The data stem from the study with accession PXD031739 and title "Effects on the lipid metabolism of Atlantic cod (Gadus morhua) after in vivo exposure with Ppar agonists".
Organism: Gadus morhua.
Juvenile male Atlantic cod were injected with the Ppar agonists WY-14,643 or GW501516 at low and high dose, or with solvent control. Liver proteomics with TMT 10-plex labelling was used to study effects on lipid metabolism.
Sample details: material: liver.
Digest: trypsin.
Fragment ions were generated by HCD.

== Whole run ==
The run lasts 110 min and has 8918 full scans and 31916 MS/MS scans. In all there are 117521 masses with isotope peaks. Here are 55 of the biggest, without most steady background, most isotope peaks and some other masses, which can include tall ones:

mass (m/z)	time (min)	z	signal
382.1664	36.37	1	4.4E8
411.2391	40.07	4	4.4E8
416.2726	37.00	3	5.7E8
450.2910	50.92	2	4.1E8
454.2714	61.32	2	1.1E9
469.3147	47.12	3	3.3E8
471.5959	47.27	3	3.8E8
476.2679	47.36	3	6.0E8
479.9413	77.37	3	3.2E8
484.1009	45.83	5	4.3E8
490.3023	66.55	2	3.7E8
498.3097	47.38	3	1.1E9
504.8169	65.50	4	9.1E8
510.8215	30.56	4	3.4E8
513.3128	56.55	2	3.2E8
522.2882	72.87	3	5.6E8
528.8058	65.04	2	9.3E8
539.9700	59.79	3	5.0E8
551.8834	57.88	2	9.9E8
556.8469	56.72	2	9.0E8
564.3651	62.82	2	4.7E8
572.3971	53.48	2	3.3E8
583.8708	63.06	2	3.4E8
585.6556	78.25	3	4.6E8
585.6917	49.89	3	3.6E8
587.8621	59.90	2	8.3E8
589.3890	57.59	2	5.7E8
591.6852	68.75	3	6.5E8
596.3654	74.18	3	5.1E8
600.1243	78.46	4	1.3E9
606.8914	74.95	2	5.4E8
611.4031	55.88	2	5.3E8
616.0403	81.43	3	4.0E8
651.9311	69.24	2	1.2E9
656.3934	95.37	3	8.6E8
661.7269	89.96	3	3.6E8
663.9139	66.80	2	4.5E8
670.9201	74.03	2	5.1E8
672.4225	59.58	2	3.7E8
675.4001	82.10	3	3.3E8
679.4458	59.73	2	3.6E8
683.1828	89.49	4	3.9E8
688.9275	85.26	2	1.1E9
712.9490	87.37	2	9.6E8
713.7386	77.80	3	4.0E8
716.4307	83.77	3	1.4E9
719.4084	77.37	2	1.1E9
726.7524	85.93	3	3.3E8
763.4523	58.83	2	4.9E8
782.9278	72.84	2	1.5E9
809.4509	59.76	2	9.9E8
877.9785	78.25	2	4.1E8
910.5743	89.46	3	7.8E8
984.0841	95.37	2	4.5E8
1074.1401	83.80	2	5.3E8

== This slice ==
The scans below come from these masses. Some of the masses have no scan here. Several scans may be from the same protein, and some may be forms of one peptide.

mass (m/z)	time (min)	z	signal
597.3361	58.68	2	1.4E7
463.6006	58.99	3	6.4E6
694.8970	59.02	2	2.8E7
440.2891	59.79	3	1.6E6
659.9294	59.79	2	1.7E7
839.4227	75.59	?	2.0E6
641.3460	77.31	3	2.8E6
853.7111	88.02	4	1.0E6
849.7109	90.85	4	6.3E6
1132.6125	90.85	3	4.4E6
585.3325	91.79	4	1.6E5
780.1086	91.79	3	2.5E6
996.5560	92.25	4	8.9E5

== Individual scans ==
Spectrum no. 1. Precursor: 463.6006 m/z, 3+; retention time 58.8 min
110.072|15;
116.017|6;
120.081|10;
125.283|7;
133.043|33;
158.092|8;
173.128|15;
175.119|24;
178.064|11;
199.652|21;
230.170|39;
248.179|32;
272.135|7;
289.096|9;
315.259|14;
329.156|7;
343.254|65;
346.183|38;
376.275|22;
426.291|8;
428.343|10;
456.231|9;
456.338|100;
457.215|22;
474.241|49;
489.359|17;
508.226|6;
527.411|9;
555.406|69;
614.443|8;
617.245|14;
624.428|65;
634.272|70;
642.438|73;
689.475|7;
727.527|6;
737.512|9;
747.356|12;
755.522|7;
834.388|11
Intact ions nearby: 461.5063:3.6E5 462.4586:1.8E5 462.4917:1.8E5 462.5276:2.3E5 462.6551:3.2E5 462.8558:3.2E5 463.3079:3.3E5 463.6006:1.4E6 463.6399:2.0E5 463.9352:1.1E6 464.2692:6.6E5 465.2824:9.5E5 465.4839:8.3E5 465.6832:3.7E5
Hits:
1. [TMT6plex]-LLVSLC[Carbamidomethyl]QGNR (99%)
Source protein: Annexin (anxa11b, A0A8C5CJR7)
Ions assigned:
110.072|15 = none;
116.017|6 = none;
120.081|10 = none;
125.283|7 = none;
133.043|33 = Imm-C(cam);
158.092|8 = y1-17;
173.128|15 = none;
175.119|24 = y1;
178.064|11 = none;
199.652|21 = none;
230.170|39 = whole tag;
248.179|32 = none;
272.135|7 = y2-17;
289.096|9 = C[Carbamidomethyl]Q internal;
315.259|14 = a1;
329.156|7 = y3-17;
343.254|65 = b1;
346.183|38 = y3;
376.275|22 = none;
426.291|8 = none;
428.343|10 = a2;
456.231|9 = y4-18;
456.338|100 = b2;
457.215|22 = y4-17;
474.241|49 = y4;
489.359|17 = none;
508.226|6 = none;
527.411|9 = a3;
555.406|69 = b3;
614.443|8 = a4;
617.245|14 = y5-17;
624.428|65 = b4-18;
634.272|70 = y5;
642.438|73 = b4;
689.475|7 = none;
727.527|6 = a5;
737.512|9 = b5-18;
747.356|12 = y6;
755.522|7 = b5;
834.388|11 = y7

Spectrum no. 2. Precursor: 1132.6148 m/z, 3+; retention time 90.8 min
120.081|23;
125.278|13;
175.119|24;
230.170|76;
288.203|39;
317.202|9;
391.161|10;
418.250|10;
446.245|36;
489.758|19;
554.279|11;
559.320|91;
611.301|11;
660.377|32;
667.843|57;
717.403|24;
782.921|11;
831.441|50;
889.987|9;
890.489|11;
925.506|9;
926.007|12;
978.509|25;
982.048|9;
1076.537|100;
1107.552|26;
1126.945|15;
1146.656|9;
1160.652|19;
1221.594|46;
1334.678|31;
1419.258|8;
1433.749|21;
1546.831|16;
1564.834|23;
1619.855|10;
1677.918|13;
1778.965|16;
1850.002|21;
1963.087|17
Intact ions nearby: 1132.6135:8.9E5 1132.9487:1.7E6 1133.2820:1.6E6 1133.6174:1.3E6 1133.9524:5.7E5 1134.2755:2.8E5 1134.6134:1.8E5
Hits:
1. [TMT6plex]-SELTGNFENLVIATLMK[TMT6plex]PSAFDAAELR (99%)
Source protein: Annexin (anxa11b, A0A8C5CJR7)
Ions assigned:
120.081|23 = Imm-F;
125.278|13 = none;
175.119|24 = y1;
230.170|76 = whole tag;
288.203|39 = y2;
317.202|9 = b1;
391.161|10 = NFE internal;
418.250|10 = a2;
446.245|36 = b2;
489.758|19 = none;
554.279|11 = none;
559.320|91 = none;
611.301|11 = none;
660.377|32 = b4;
667.843|57 = none;
717.403|24 = b5;
782.921|11 = y12^2;
831.441|50 = b6;
889.987|9 = y14^2;
890.489|11 = y14^2 iso1;
925.506|9 = y15^2;
926.007|12 = y15^2 iso1;
978.509|25 = b7;
982.048|9 = y16^2;
1076.537|100 = y10;
1107.552|26 = b8;
1126.945|15 = prec-17^3;
1146.656|9 = none;
1160.652|19 = b17^2;
1221.594|46 = b9;
1334.678|31 = b10;
1419.258|8 = b22^2;
1433.749|21 = b11;
1546.831|16 = b12;
1564.834|23 = y12;
1619.855|10 = none;
1677.918|13 = y13;
1778.965|16 = y14;
1850.002|21 = y15;
1963.087|17 = y16

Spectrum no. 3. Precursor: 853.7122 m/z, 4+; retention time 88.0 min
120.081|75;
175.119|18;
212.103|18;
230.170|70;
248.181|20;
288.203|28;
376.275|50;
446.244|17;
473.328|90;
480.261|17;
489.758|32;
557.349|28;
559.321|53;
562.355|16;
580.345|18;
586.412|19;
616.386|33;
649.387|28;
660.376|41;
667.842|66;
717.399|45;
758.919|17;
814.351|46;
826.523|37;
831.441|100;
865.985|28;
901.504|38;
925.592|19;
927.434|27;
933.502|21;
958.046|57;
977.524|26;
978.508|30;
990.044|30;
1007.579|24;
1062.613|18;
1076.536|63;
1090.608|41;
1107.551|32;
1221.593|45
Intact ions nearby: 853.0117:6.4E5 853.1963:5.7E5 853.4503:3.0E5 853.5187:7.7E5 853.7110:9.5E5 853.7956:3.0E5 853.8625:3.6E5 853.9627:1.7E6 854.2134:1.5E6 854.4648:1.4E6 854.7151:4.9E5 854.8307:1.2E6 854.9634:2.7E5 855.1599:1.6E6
Compared with scan 2, the neutral mass is about 16.00 Da heavier. Shared peaks include scan 2's b5, b6, b7, b8, b9, y1, y2 and y10. Moved by the same mass, divided by the ion's charge: scan 2's y15^2 to 933.502, y16^2 to 990.044.
Hits:
1. [TMT6plex]-SELTGNFENLVIATLM[Oxidation]K[TMT6plex]PSAFDAAELR (99%)
Source protein: Annexin (anxa11b, A0A8C5CJR7)
Ions assigned:
120.081|75 = Imm-F;
175.119|18 = y1;
212.103|18 = none;
230.170|70 = whole tag;
248.181|20 = none;
288.203|28 = y2;
376.275|50 = none;
446.244|17 = b2;
473.328|90 = none;
480.261|17 = none;
489.758|32 = none;
557.349|28 = none;
559.321|53 = none;
562.355|16 = none;
580.345|18 = none;
586.412|19 = none;
616.386|33 = none;
649.387|28 = none;
660.376|41 = b4;
667.842|66 = none;
717.399|45 = b5;
758.919|17 = none;
814.351|46 = none;
826.523|37 = none;
831.441|100 = b6;
865.985|28 = none;
901.504|38 = y15-64^2;
925.592|19 = none;
927.434|27 = none;
933.502|21 = y15^2;
958.046|57 = y16-64^2;
977.524|26 = none;
978.508|30 = b7;
990.044|30 = y16^2;
1007.579|24 = none;
1062.613|18 = none;
1076.536|63 = y10;
1090.608|41 = none;
1107.551|32 = b8;
1221.593|45 = b9
Apparently also in the isolation window: [TMT6plex]-VSSLPLVSSTYGLVLGAYC[Carbamidomethyl]STR (3+, m/z 853.79): b4 616.386 | y7 814.351 | b6 826.523 | b7 925.592 | y8 927.434

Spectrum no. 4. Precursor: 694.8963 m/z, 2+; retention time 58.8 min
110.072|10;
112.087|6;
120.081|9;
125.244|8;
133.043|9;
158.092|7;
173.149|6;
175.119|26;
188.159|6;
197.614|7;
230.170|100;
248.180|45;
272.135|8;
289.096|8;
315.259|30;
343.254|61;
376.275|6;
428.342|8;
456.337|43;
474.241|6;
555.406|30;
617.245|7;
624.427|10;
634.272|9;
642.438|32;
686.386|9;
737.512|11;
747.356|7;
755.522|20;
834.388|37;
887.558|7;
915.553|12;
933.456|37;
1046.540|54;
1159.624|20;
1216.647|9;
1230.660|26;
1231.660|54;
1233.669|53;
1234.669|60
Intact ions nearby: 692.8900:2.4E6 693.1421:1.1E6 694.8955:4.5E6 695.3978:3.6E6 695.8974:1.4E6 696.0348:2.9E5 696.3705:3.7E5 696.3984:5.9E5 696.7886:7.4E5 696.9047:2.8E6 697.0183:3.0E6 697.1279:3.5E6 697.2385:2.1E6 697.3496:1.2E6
Same neutral mass as scan 1, in a different charge state and at about the same time. Shared peaks include that scan's b3, b4, b5, y1, y4, y5, y6 and y7.
Hits:
1. [TMT6plex]-LLVSLC[Carbamidomethyl]QGNR (99%)
Source protein: Annexin (anxa11b, A0A8C5CJR7)
Ions assigned:
110.072|10 = none;
112.087|6 = Imm-R-17;
120.081|9 = none;
125.244|8 = none;
133.043|9 = Imm-C(cam);
158.092|7 = y1-17;
173.149|6 = none;
175.119|26 = y1;
188.159|6 = none;
197.614|7 = none;
230.170|100 = whole tag;
248.180|45 = none;
272.135|8 = y2-17;
289.096|8 = C[Carbamidomethyl]Q internal;
315.259|30 = a1;
343.254|61 = b1;
376.275|6 = none;
428.342|8 = a2;
456.337|43 = b2;
474.241|6 = y4;
555.406|30 = b3;
617.245|7 = y5-17;
624.427|10 = b4-18;
634.272|9 = y5;
642.438|32 = b4;
686.386|9 = prec-17^2;
737.512|11 = b5-18;
747.356|7 = y6;
755.522|20 = b5;
834.388|37 = y7;
887.558|7 = a6;
915.553|12 = b6;
933.456|37 = y8;
1046.540|54 = y9;
1159.624|20 = none;
1216.647|9 = none;
1230.660|26 = none;
1231.660|54 = none;
1233.669|53 = none;
1234.669|60 = none

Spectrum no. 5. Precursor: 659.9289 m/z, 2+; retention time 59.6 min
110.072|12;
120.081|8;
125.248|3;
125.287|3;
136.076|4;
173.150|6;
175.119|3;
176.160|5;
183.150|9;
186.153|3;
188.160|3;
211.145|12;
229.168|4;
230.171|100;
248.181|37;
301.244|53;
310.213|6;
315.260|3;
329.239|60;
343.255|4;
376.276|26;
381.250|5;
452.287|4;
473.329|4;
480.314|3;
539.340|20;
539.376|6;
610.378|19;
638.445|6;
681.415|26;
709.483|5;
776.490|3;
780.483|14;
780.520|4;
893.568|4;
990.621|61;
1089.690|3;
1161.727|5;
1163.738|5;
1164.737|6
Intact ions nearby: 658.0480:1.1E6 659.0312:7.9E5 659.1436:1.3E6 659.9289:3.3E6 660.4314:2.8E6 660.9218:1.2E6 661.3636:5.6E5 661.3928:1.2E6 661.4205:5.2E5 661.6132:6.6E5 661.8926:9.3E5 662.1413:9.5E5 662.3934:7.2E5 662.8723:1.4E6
Hits:
1. [TMT6plex]-VPLVAAYK[TMT6plex] (99%)
Source protein: Annexin (anxa11b, A0A8C5CJR7)
Ions assigned:
110.072|12 = none;
120.081|8 = none;
125.248|3 = none;
125.287|3 = none;
136.076|4 = Imm-Y;
173.150|6 = none;
175.119|3 = none;
176.160|5 = none;
183.150|9 = PL-28 internal;
186.153|3 = none;
188.160|3 = none;
211.145|12 = PL internal;
229.168|4 = none;
230.171|100 = whole tag;
248.181|37 = none;
301.244|53 = a1;
310.213|6 = PLV internal;
315.260|3 = none;
329.239|60 = b1;
343.255|4 = none;
376.276|26 = y1;
381.250|5 = PLVA internal;
452.287|4 = PLVAA internal;
473.329|4 = none;
480.314|3 = none;
539.340|20 = y2;
539.376|6 = b3;
610.378|19 = y3;
638.445|6 = b4;
681.415|26 = y4;
709.483|5 = b5;
776.490|3 = none;
780.483|14 = y5;
780.520|4 = b6;
893.568|4 = y6;
990.621|61 = y7;
1089.690|3 = none;
1161.727|5 = none;
1163.738|5 = none;
1164.737|6 = none

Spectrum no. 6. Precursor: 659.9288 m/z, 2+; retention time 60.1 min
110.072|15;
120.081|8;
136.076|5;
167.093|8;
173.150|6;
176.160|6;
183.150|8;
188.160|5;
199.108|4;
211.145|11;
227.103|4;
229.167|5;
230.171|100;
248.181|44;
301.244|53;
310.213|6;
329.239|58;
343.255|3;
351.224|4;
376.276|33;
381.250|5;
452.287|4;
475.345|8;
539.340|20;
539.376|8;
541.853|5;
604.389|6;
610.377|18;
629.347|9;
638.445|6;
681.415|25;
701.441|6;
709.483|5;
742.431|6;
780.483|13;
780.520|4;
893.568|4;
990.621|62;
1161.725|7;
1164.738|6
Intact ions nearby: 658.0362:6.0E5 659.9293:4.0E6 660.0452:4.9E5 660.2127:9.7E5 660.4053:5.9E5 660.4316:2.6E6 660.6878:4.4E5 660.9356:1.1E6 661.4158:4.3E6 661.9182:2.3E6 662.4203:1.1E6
Same precursor as scan 5. Shared peaks include scan 5's b6, y1, y2, y3, y4, y5, y6 and y7.
Hits:
1. [TMT6plex]-VPLVAAYK[TMT6plex] (99%)
Source protein: Annexin (anxa11b, A0A8C5CJR7)
Ions assigned:
110.072|15 = none;
120.081|8 = none;
136.076|5 = Imm-Y;
167.093|8 = none;
173.150|6 = none;
176.160|6 = none;
183.150|8 = PL-28 internal;
188.160|5 = none;
199.108|4 = none;
211.145|11 = PL internal;
227.103|4 = none;
229.167|5 = none;
230.171|100 = whole tag;
248.181|44 = none;
301.244|53 = a1;
310.213|6 = PLV internal;
329.239|58 = b1;
343.255|3 = none;
351.224|4 = none;
376.276|33 = y1;
381.250|5 = PLVA internal;
452.287|4 = PLVAA internal;
475.345|8 = none;
539.340|20 = y2;
539.376|8 = b3;
541.853|5 = none;
604.389|6 = none;
610.377|18 = y3;
629.347|9 = none;
638.445|6 = b4;
681.415|25 = y4;
701.441|6 = none;
709.483|5 = b5;
742.431|6 = none;
780.483|13 = y5;
780.520|4 = b6;
893.568|4 = y6;
990.621|62 = y7;
1161.725|7 = none;
1164.738|6 = none

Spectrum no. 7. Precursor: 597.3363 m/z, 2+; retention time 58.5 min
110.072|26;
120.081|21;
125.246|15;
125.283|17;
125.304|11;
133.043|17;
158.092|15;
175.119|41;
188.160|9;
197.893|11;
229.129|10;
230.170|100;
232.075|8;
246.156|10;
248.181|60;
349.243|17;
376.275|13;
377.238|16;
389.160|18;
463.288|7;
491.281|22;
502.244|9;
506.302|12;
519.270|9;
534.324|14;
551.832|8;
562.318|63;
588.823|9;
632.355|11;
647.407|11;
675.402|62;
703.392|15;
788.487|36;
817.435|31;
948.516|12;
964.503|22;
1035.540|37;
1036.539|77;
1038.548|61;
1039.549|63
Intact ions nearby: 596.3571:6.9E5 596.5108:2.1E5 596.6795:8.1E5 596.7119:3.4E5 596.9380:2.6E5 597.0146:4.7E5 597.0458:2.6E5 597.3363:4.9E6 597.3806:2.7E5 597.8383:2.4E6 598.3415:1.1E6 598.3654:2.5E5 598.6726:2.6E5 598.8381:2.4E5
Hits:
1. [TMT6plex]-FNAILC[Carbamidomethyl]AR (99%)
Source protein: Annexin (anxa11b, A0A8C5CJR7)
Ions assigned:
110.072|26 = none;
120.081|21 = Imm-F;
125.246|15 = none;
125.283|17 = none;
125.304|11 = none;
133.043|17 = Imm-C(cam);
158.092|15 = y1-17;
175.119|41 = y1;
188.160|9 = none;
197.893|11 = none;
229.129|10 = y2-17;
230.170|100 = whole tag;
232.075|8 = C[Carbamidomethyl]A internal;
246.156|10 = y2;
248.181|60 = none;
349.243|17 = a1;
376.275|13 = none;
377.238|16 = b1;
389.160|18 = y3-17;
463.288|7 = a2;
491.281|22 = b2;
502.244|9 = y4-17;
506.302|12 = none;
519.270|9 = y4;
534.324|14 = a3;
551.832|8 = none;
562.318|63 = b3;
588.823|9 = prec-17^2;
632.355|11 = y5;
647.407|11 = a4;
675.402|62 = b4;
703.392|15 = y6;
788.487|36 = b5;
817.435|31 = y7;
948.516|12 = b6;
964.503|22 = none;
1035.540|37 = none;
1036.539|77 = none;
1038.548|61 = none;
1039.549|63 = none

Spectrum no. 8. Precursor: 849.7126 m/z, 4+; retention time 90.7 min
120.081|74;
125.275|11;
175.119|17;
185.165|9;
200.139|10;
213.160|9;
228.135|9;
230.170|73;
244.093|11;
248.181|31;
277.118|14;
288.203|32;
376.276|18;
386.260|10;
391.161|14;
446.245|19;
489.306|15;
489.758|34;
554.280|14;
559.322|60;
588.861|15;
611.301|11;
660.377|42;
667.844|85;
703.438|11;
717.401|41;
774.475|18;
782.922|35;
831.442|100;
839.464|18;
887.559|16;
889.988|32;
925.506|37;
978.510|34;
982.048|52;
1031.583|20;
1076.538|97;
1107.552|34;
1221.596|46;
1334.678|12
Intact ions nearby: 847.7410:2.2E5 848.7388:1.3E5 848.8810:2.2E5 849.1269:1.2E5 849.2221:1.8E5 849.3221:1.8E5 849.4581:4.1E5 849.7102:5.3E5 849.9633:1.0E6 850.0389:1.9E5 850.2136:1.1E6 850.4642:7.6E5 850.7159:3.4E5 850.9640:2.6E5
The same neutral mass as scan 2, at another charge and at about the same time. The peaks in common include that scan's b10, y1, y2, y10, y12^2, y14^2, y15^2 and y16^2.
Hits:
1. [TMT6plex]-SELTGNFENLVIATLMK[TMT6plex]PSAFDAAELR (99%)
Source protein: Annexin (anxa11b, A0A8C5CJR7)
Ions assigned:
120.081|74 = Imm-F;
125.275|11 = none;
175.119|17 = y1;
185.165|9 = LV-28 internal;
200.139|10 = NL-28 internal;
213.160|9 = LV internal;
228.135|9 = NL internal;
230.170|73 = whole tag;
244.093|11 = EN internal;
248.181|31 = none;
277.118|14 = FE internal;
288.203|32 = y2;
376.276|18 = none;
386.260|10 = none;
391.161|14 = NFE internal;
446.245|19 = b2;
489.306|15 = MK[TMT6plex] internal;
489.758|34 = none;
554.280|14 = none;
559.322|60 = none;
588.861|15 = none;
611.301|11 = none;
660.377|42 = b4;
667.844|85 = none;
703.438|11 = TLMK[TMT6plex] internal;
717.401|41 = b5;
774.475|18 = none;
782.922|35 = y12^2;
831.442|100 = b6;
839.464|18 = y13^2;
887.559|16 = none;
889.988|32 = y14^2;
925.506|37 = y15^2;
978.510|34 = b7;
982.048|52 = y16^2;
1031.583|20 = y17^2;
1076.538|97 = y10;
1107.552|34 = b8;
1221.596|46 = b9;
1334.678|12 = b10

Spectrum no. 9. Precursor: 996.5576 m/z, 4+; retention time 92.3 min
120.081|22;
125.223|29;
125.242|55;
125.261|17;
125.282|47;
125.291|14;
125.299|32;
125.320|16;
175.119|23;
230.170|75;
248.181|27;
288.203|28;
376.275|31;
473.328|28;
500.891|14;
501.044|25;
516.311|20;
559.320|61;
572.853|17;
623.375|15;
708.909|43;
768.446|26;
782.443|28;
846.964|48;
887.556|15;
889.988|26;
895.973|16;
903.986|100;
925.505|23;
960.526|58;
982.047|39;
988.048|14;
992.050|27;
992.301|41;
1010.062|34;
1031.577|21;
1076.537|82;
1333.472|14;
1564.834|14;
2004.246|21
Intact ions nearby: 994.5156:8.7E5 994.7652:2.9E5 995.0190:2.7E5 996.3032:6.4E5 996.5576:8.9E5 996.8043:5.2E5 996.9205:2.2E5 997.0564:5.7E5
Hits:
1. [TMT6plex]-DLK[TMT6plex]SELTGNFENLVIATLMK[TMT6plex]PSAFDAAELR isolated at M+2 (99%)
Source protein: Annexin (anxa11b, A0A8C5CJR7)
Ions assigned:
120.081|22 = Imm-F;
125.223|29 = none;
125.242|55 = none;
125.261|17 = none;
125.282|47 = none;
125.291|14 = none;
125.299|32 = none;
125.320|16 = none;
175.119|23 = y1;
230.170|75 = whole tag;
248.181|27 = none;
288.203|28 = y2;
376.275|31 = none;
473.328|28 = none;
500.891|14 = none;
501.044|25 = none;
516.311|20 = b5^2;
559.320|61 = y5;
572.853|17 = b6^2;
623.375|15 = b7^2;
708.909|43 = b9^2;
768.446|26 = none;
782.443|28 = b10^2;
846.964|48 = b11^2;
887.556|15 = none;
889.988|26 = y14^2;
895.973|16 = none;
903.986|100 = b12^2;
925.505|23 = y15^2;
960.526|58 = b13^2;
982.047|39 = y16^2;
988.048|14 = none;
992.050|27 = none;
992.301|41 = none;
1010.062|34 = b14^2;
1031.577|21 = y17^2;
1076.537|82 = y10;
1333.472|14 = none;
1564.834|14 = y12;
2004.246|21 = none

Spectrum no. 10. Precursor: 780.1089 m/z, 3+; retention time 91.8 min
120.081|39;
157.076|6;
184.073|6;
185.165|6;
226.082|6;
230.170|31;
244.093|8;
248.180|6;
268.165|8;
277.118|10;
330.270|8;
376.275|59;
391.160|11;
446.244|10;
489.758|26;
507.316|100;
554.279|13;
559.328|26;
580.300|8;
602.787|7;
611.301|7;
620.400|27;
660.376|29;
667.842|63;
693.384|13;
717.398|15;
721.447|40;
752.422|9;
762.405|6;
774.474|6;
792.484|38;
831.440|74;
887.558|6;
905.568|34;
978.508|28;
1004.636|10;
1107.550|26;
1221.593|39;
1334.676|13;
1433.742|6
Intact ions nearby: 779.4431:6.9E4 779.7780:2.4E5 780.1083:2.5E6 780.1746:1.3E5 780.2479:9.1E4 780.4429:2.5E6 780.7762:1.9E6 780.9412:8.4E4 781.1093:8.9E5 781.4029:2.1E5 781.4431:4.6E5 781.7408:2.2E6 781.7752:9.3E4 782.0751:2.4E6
Against scan 8, this peptide measures about 1057.52 Da lighter. Recurring here: that scan's b2, b4, b5, b6, b7, b8, b9 and b10.
Hits:
1. [TMT6plex]-SELTGNFENLVIATLMK[TMT6plex] (99%)
Source protein: Annexin (anxa11b, A0A8C5CJR7)
Ions assigned:
120.081|39 = Imm-F;
157.076|6 = none;
184.073|6 = none;
185.165|6 = none;
226.082|6 = EN-18 internal;
230.170|31 = whole tag;
244.093|8 = EN internal;
248.180|6 = none;
268.165|8 = none;
277.118|10 = FE internal;
330.270|8 = none;
376.275|59 = y1;
391.160|11 = NFE internal;
446.244|10 = b2;
489.758|26 = none;
507.316|100 = y2;
554.279|13 = none;
559.328|26 = b3;
580.300|8 = none;
602.787|7 = none;
611.301|7 = none;
620.400|27 = y3;
660.376|29 = b4;
667.842|63 = none;
693.384|13 = none;
717.398|15 = b5;
721.447|40 = y4;
752.422|9 = none;
762.405|6 = none;
774.474|6 = y5-18;
792.484|38 = y5;
831.440|74 = b6;
887.558|6 = y6-18;
905.568|34 = y6;
978.508|28 = b7;
1004.636|10 = y7;
1107.550|26 = b8;
1221.593|39 = b9;
1334.676|13 = b10;
1433.742|6 = b11

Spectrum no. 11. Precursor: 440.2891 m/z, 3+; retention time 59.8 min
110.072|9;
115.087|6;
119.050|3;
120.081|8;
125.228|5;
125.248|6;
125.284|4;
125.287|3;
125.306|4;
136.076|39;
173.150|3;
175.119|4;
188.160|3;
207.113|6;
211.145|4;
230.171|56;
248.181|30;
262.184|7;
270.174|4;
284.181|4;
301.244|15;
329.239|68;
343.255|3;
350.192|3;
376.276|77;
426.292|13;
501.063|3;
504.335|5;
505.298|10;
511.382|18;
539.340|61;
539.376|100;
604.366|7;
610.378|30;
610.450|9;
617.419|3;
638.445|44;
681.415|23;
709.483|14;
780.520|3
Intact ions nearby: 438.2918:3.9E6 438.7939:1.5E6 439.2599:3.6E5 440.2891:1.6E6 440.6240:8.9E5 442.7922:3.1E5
Same neutral mass as scan 5, in a different charge state and at about the same time. Shared peaks include that scan's b3, b4, b5, b6, y1, y2, y3 and y4.
Hits:
1. [TMT6plex]-VPLVAAYK[TMT6plex] (99%)
Source protein: Annexin (anxa11b, A0A8C5CJR7)
Ions assigned:
110.072|9 = none;
115.087|6 = none;
119.050|3 = none;
120.081|8 = none;
125.228|5 = none;
125.248|6 = none;
125.284|4 = none;
125.287|3 = none;
125.306|4 = none;
136.076|39 = Imm-Y;
173.150|3 = none;
175.119|4 = none;
188.160|3 = none;
207.113|6 = none;
211.145|4 = PL internal;
230.171|56 = whole tag;
248.181|30 = none;
262.184|7 = none;
270.174|4 = y2^2;
284.181|4 = none;
301.244|15 = a1;
329.239|68 = b1;
343.255|3 = none;
350.192|3 = none;
376.276|77 = y1;
426.292|13 = b2;
501.063|3 = none;
504.335|5 = none;
505.298|10 = none;
511.382|18 = a3;
539.340|61 = y2;
539.376|100 = b3;
604.366|7 = none;
610.378|30 = y3;
610.450|9 = a4;
617.419|3 = none;
638.445|44 = b4;
681.415|23 = y4;
709.483|14 = b5;
780.520|3 = b6

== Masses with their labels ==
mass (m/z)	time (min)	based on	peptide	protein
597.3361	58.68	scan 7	[TMT6plex]-FNAILC[Carbamidomethyl]AR	anxa11b
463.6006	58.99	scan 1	[TMT6plex]-LLVSLC[Carbamidomethyl]QGNR	anxa11b
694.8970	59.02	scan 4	[TMT6plex]-LLVSLC[Carbamidomethyl]QGNR	anxa11b
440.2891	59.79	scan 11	[TMT6plex]-VPLVAAYK[TMT6plex]	anxa11b
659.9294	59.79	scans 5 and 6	[TMT6plex]-VPLVAAYK[TMT6plex]	anxa11b
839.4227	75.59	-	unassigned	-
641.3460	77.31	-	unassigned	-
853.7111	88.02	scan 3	[TMT6plex]-SELTGNFENLVIATLM[Oxidation]K[TMT6plex]PSAFDAAELR	anxa11b
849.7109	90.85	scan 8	[TMT6plex]-SELTGNFENLVIATLMK[TMT6plex]PSAFDAAELR	anxa11b
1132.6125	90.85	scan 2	[TMT6plex]-SELTGNFENLVIATLMK[TMT6plex]PSAFDAAELR	anxa11b
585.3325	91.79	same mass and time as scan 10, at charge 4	[TMT6plex]-SELTGNFENLVIATLMK[TMT6plex]	anxa11b
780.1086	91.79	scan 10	[TMT6plex]-SELTGNFENLVIATLMK[TMT6plex]	anxa11b
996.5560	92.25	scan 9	[TMT6plex]-DLK[TMT6plex]SELTGNFENLVIATLMK[TMT6plex]PSAFDAAELR isolated at M+2	anxa11b

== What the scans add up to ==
- Scans 1, 2, 3, 4, 5, 6, 7, 8, 9, 10 and 11: 6 peptides of Annexin (anxa11b, A0A8C5CJR7). These scans cover residues 250-257, 267-296, 351-360 and 393-400 of its 519 residues.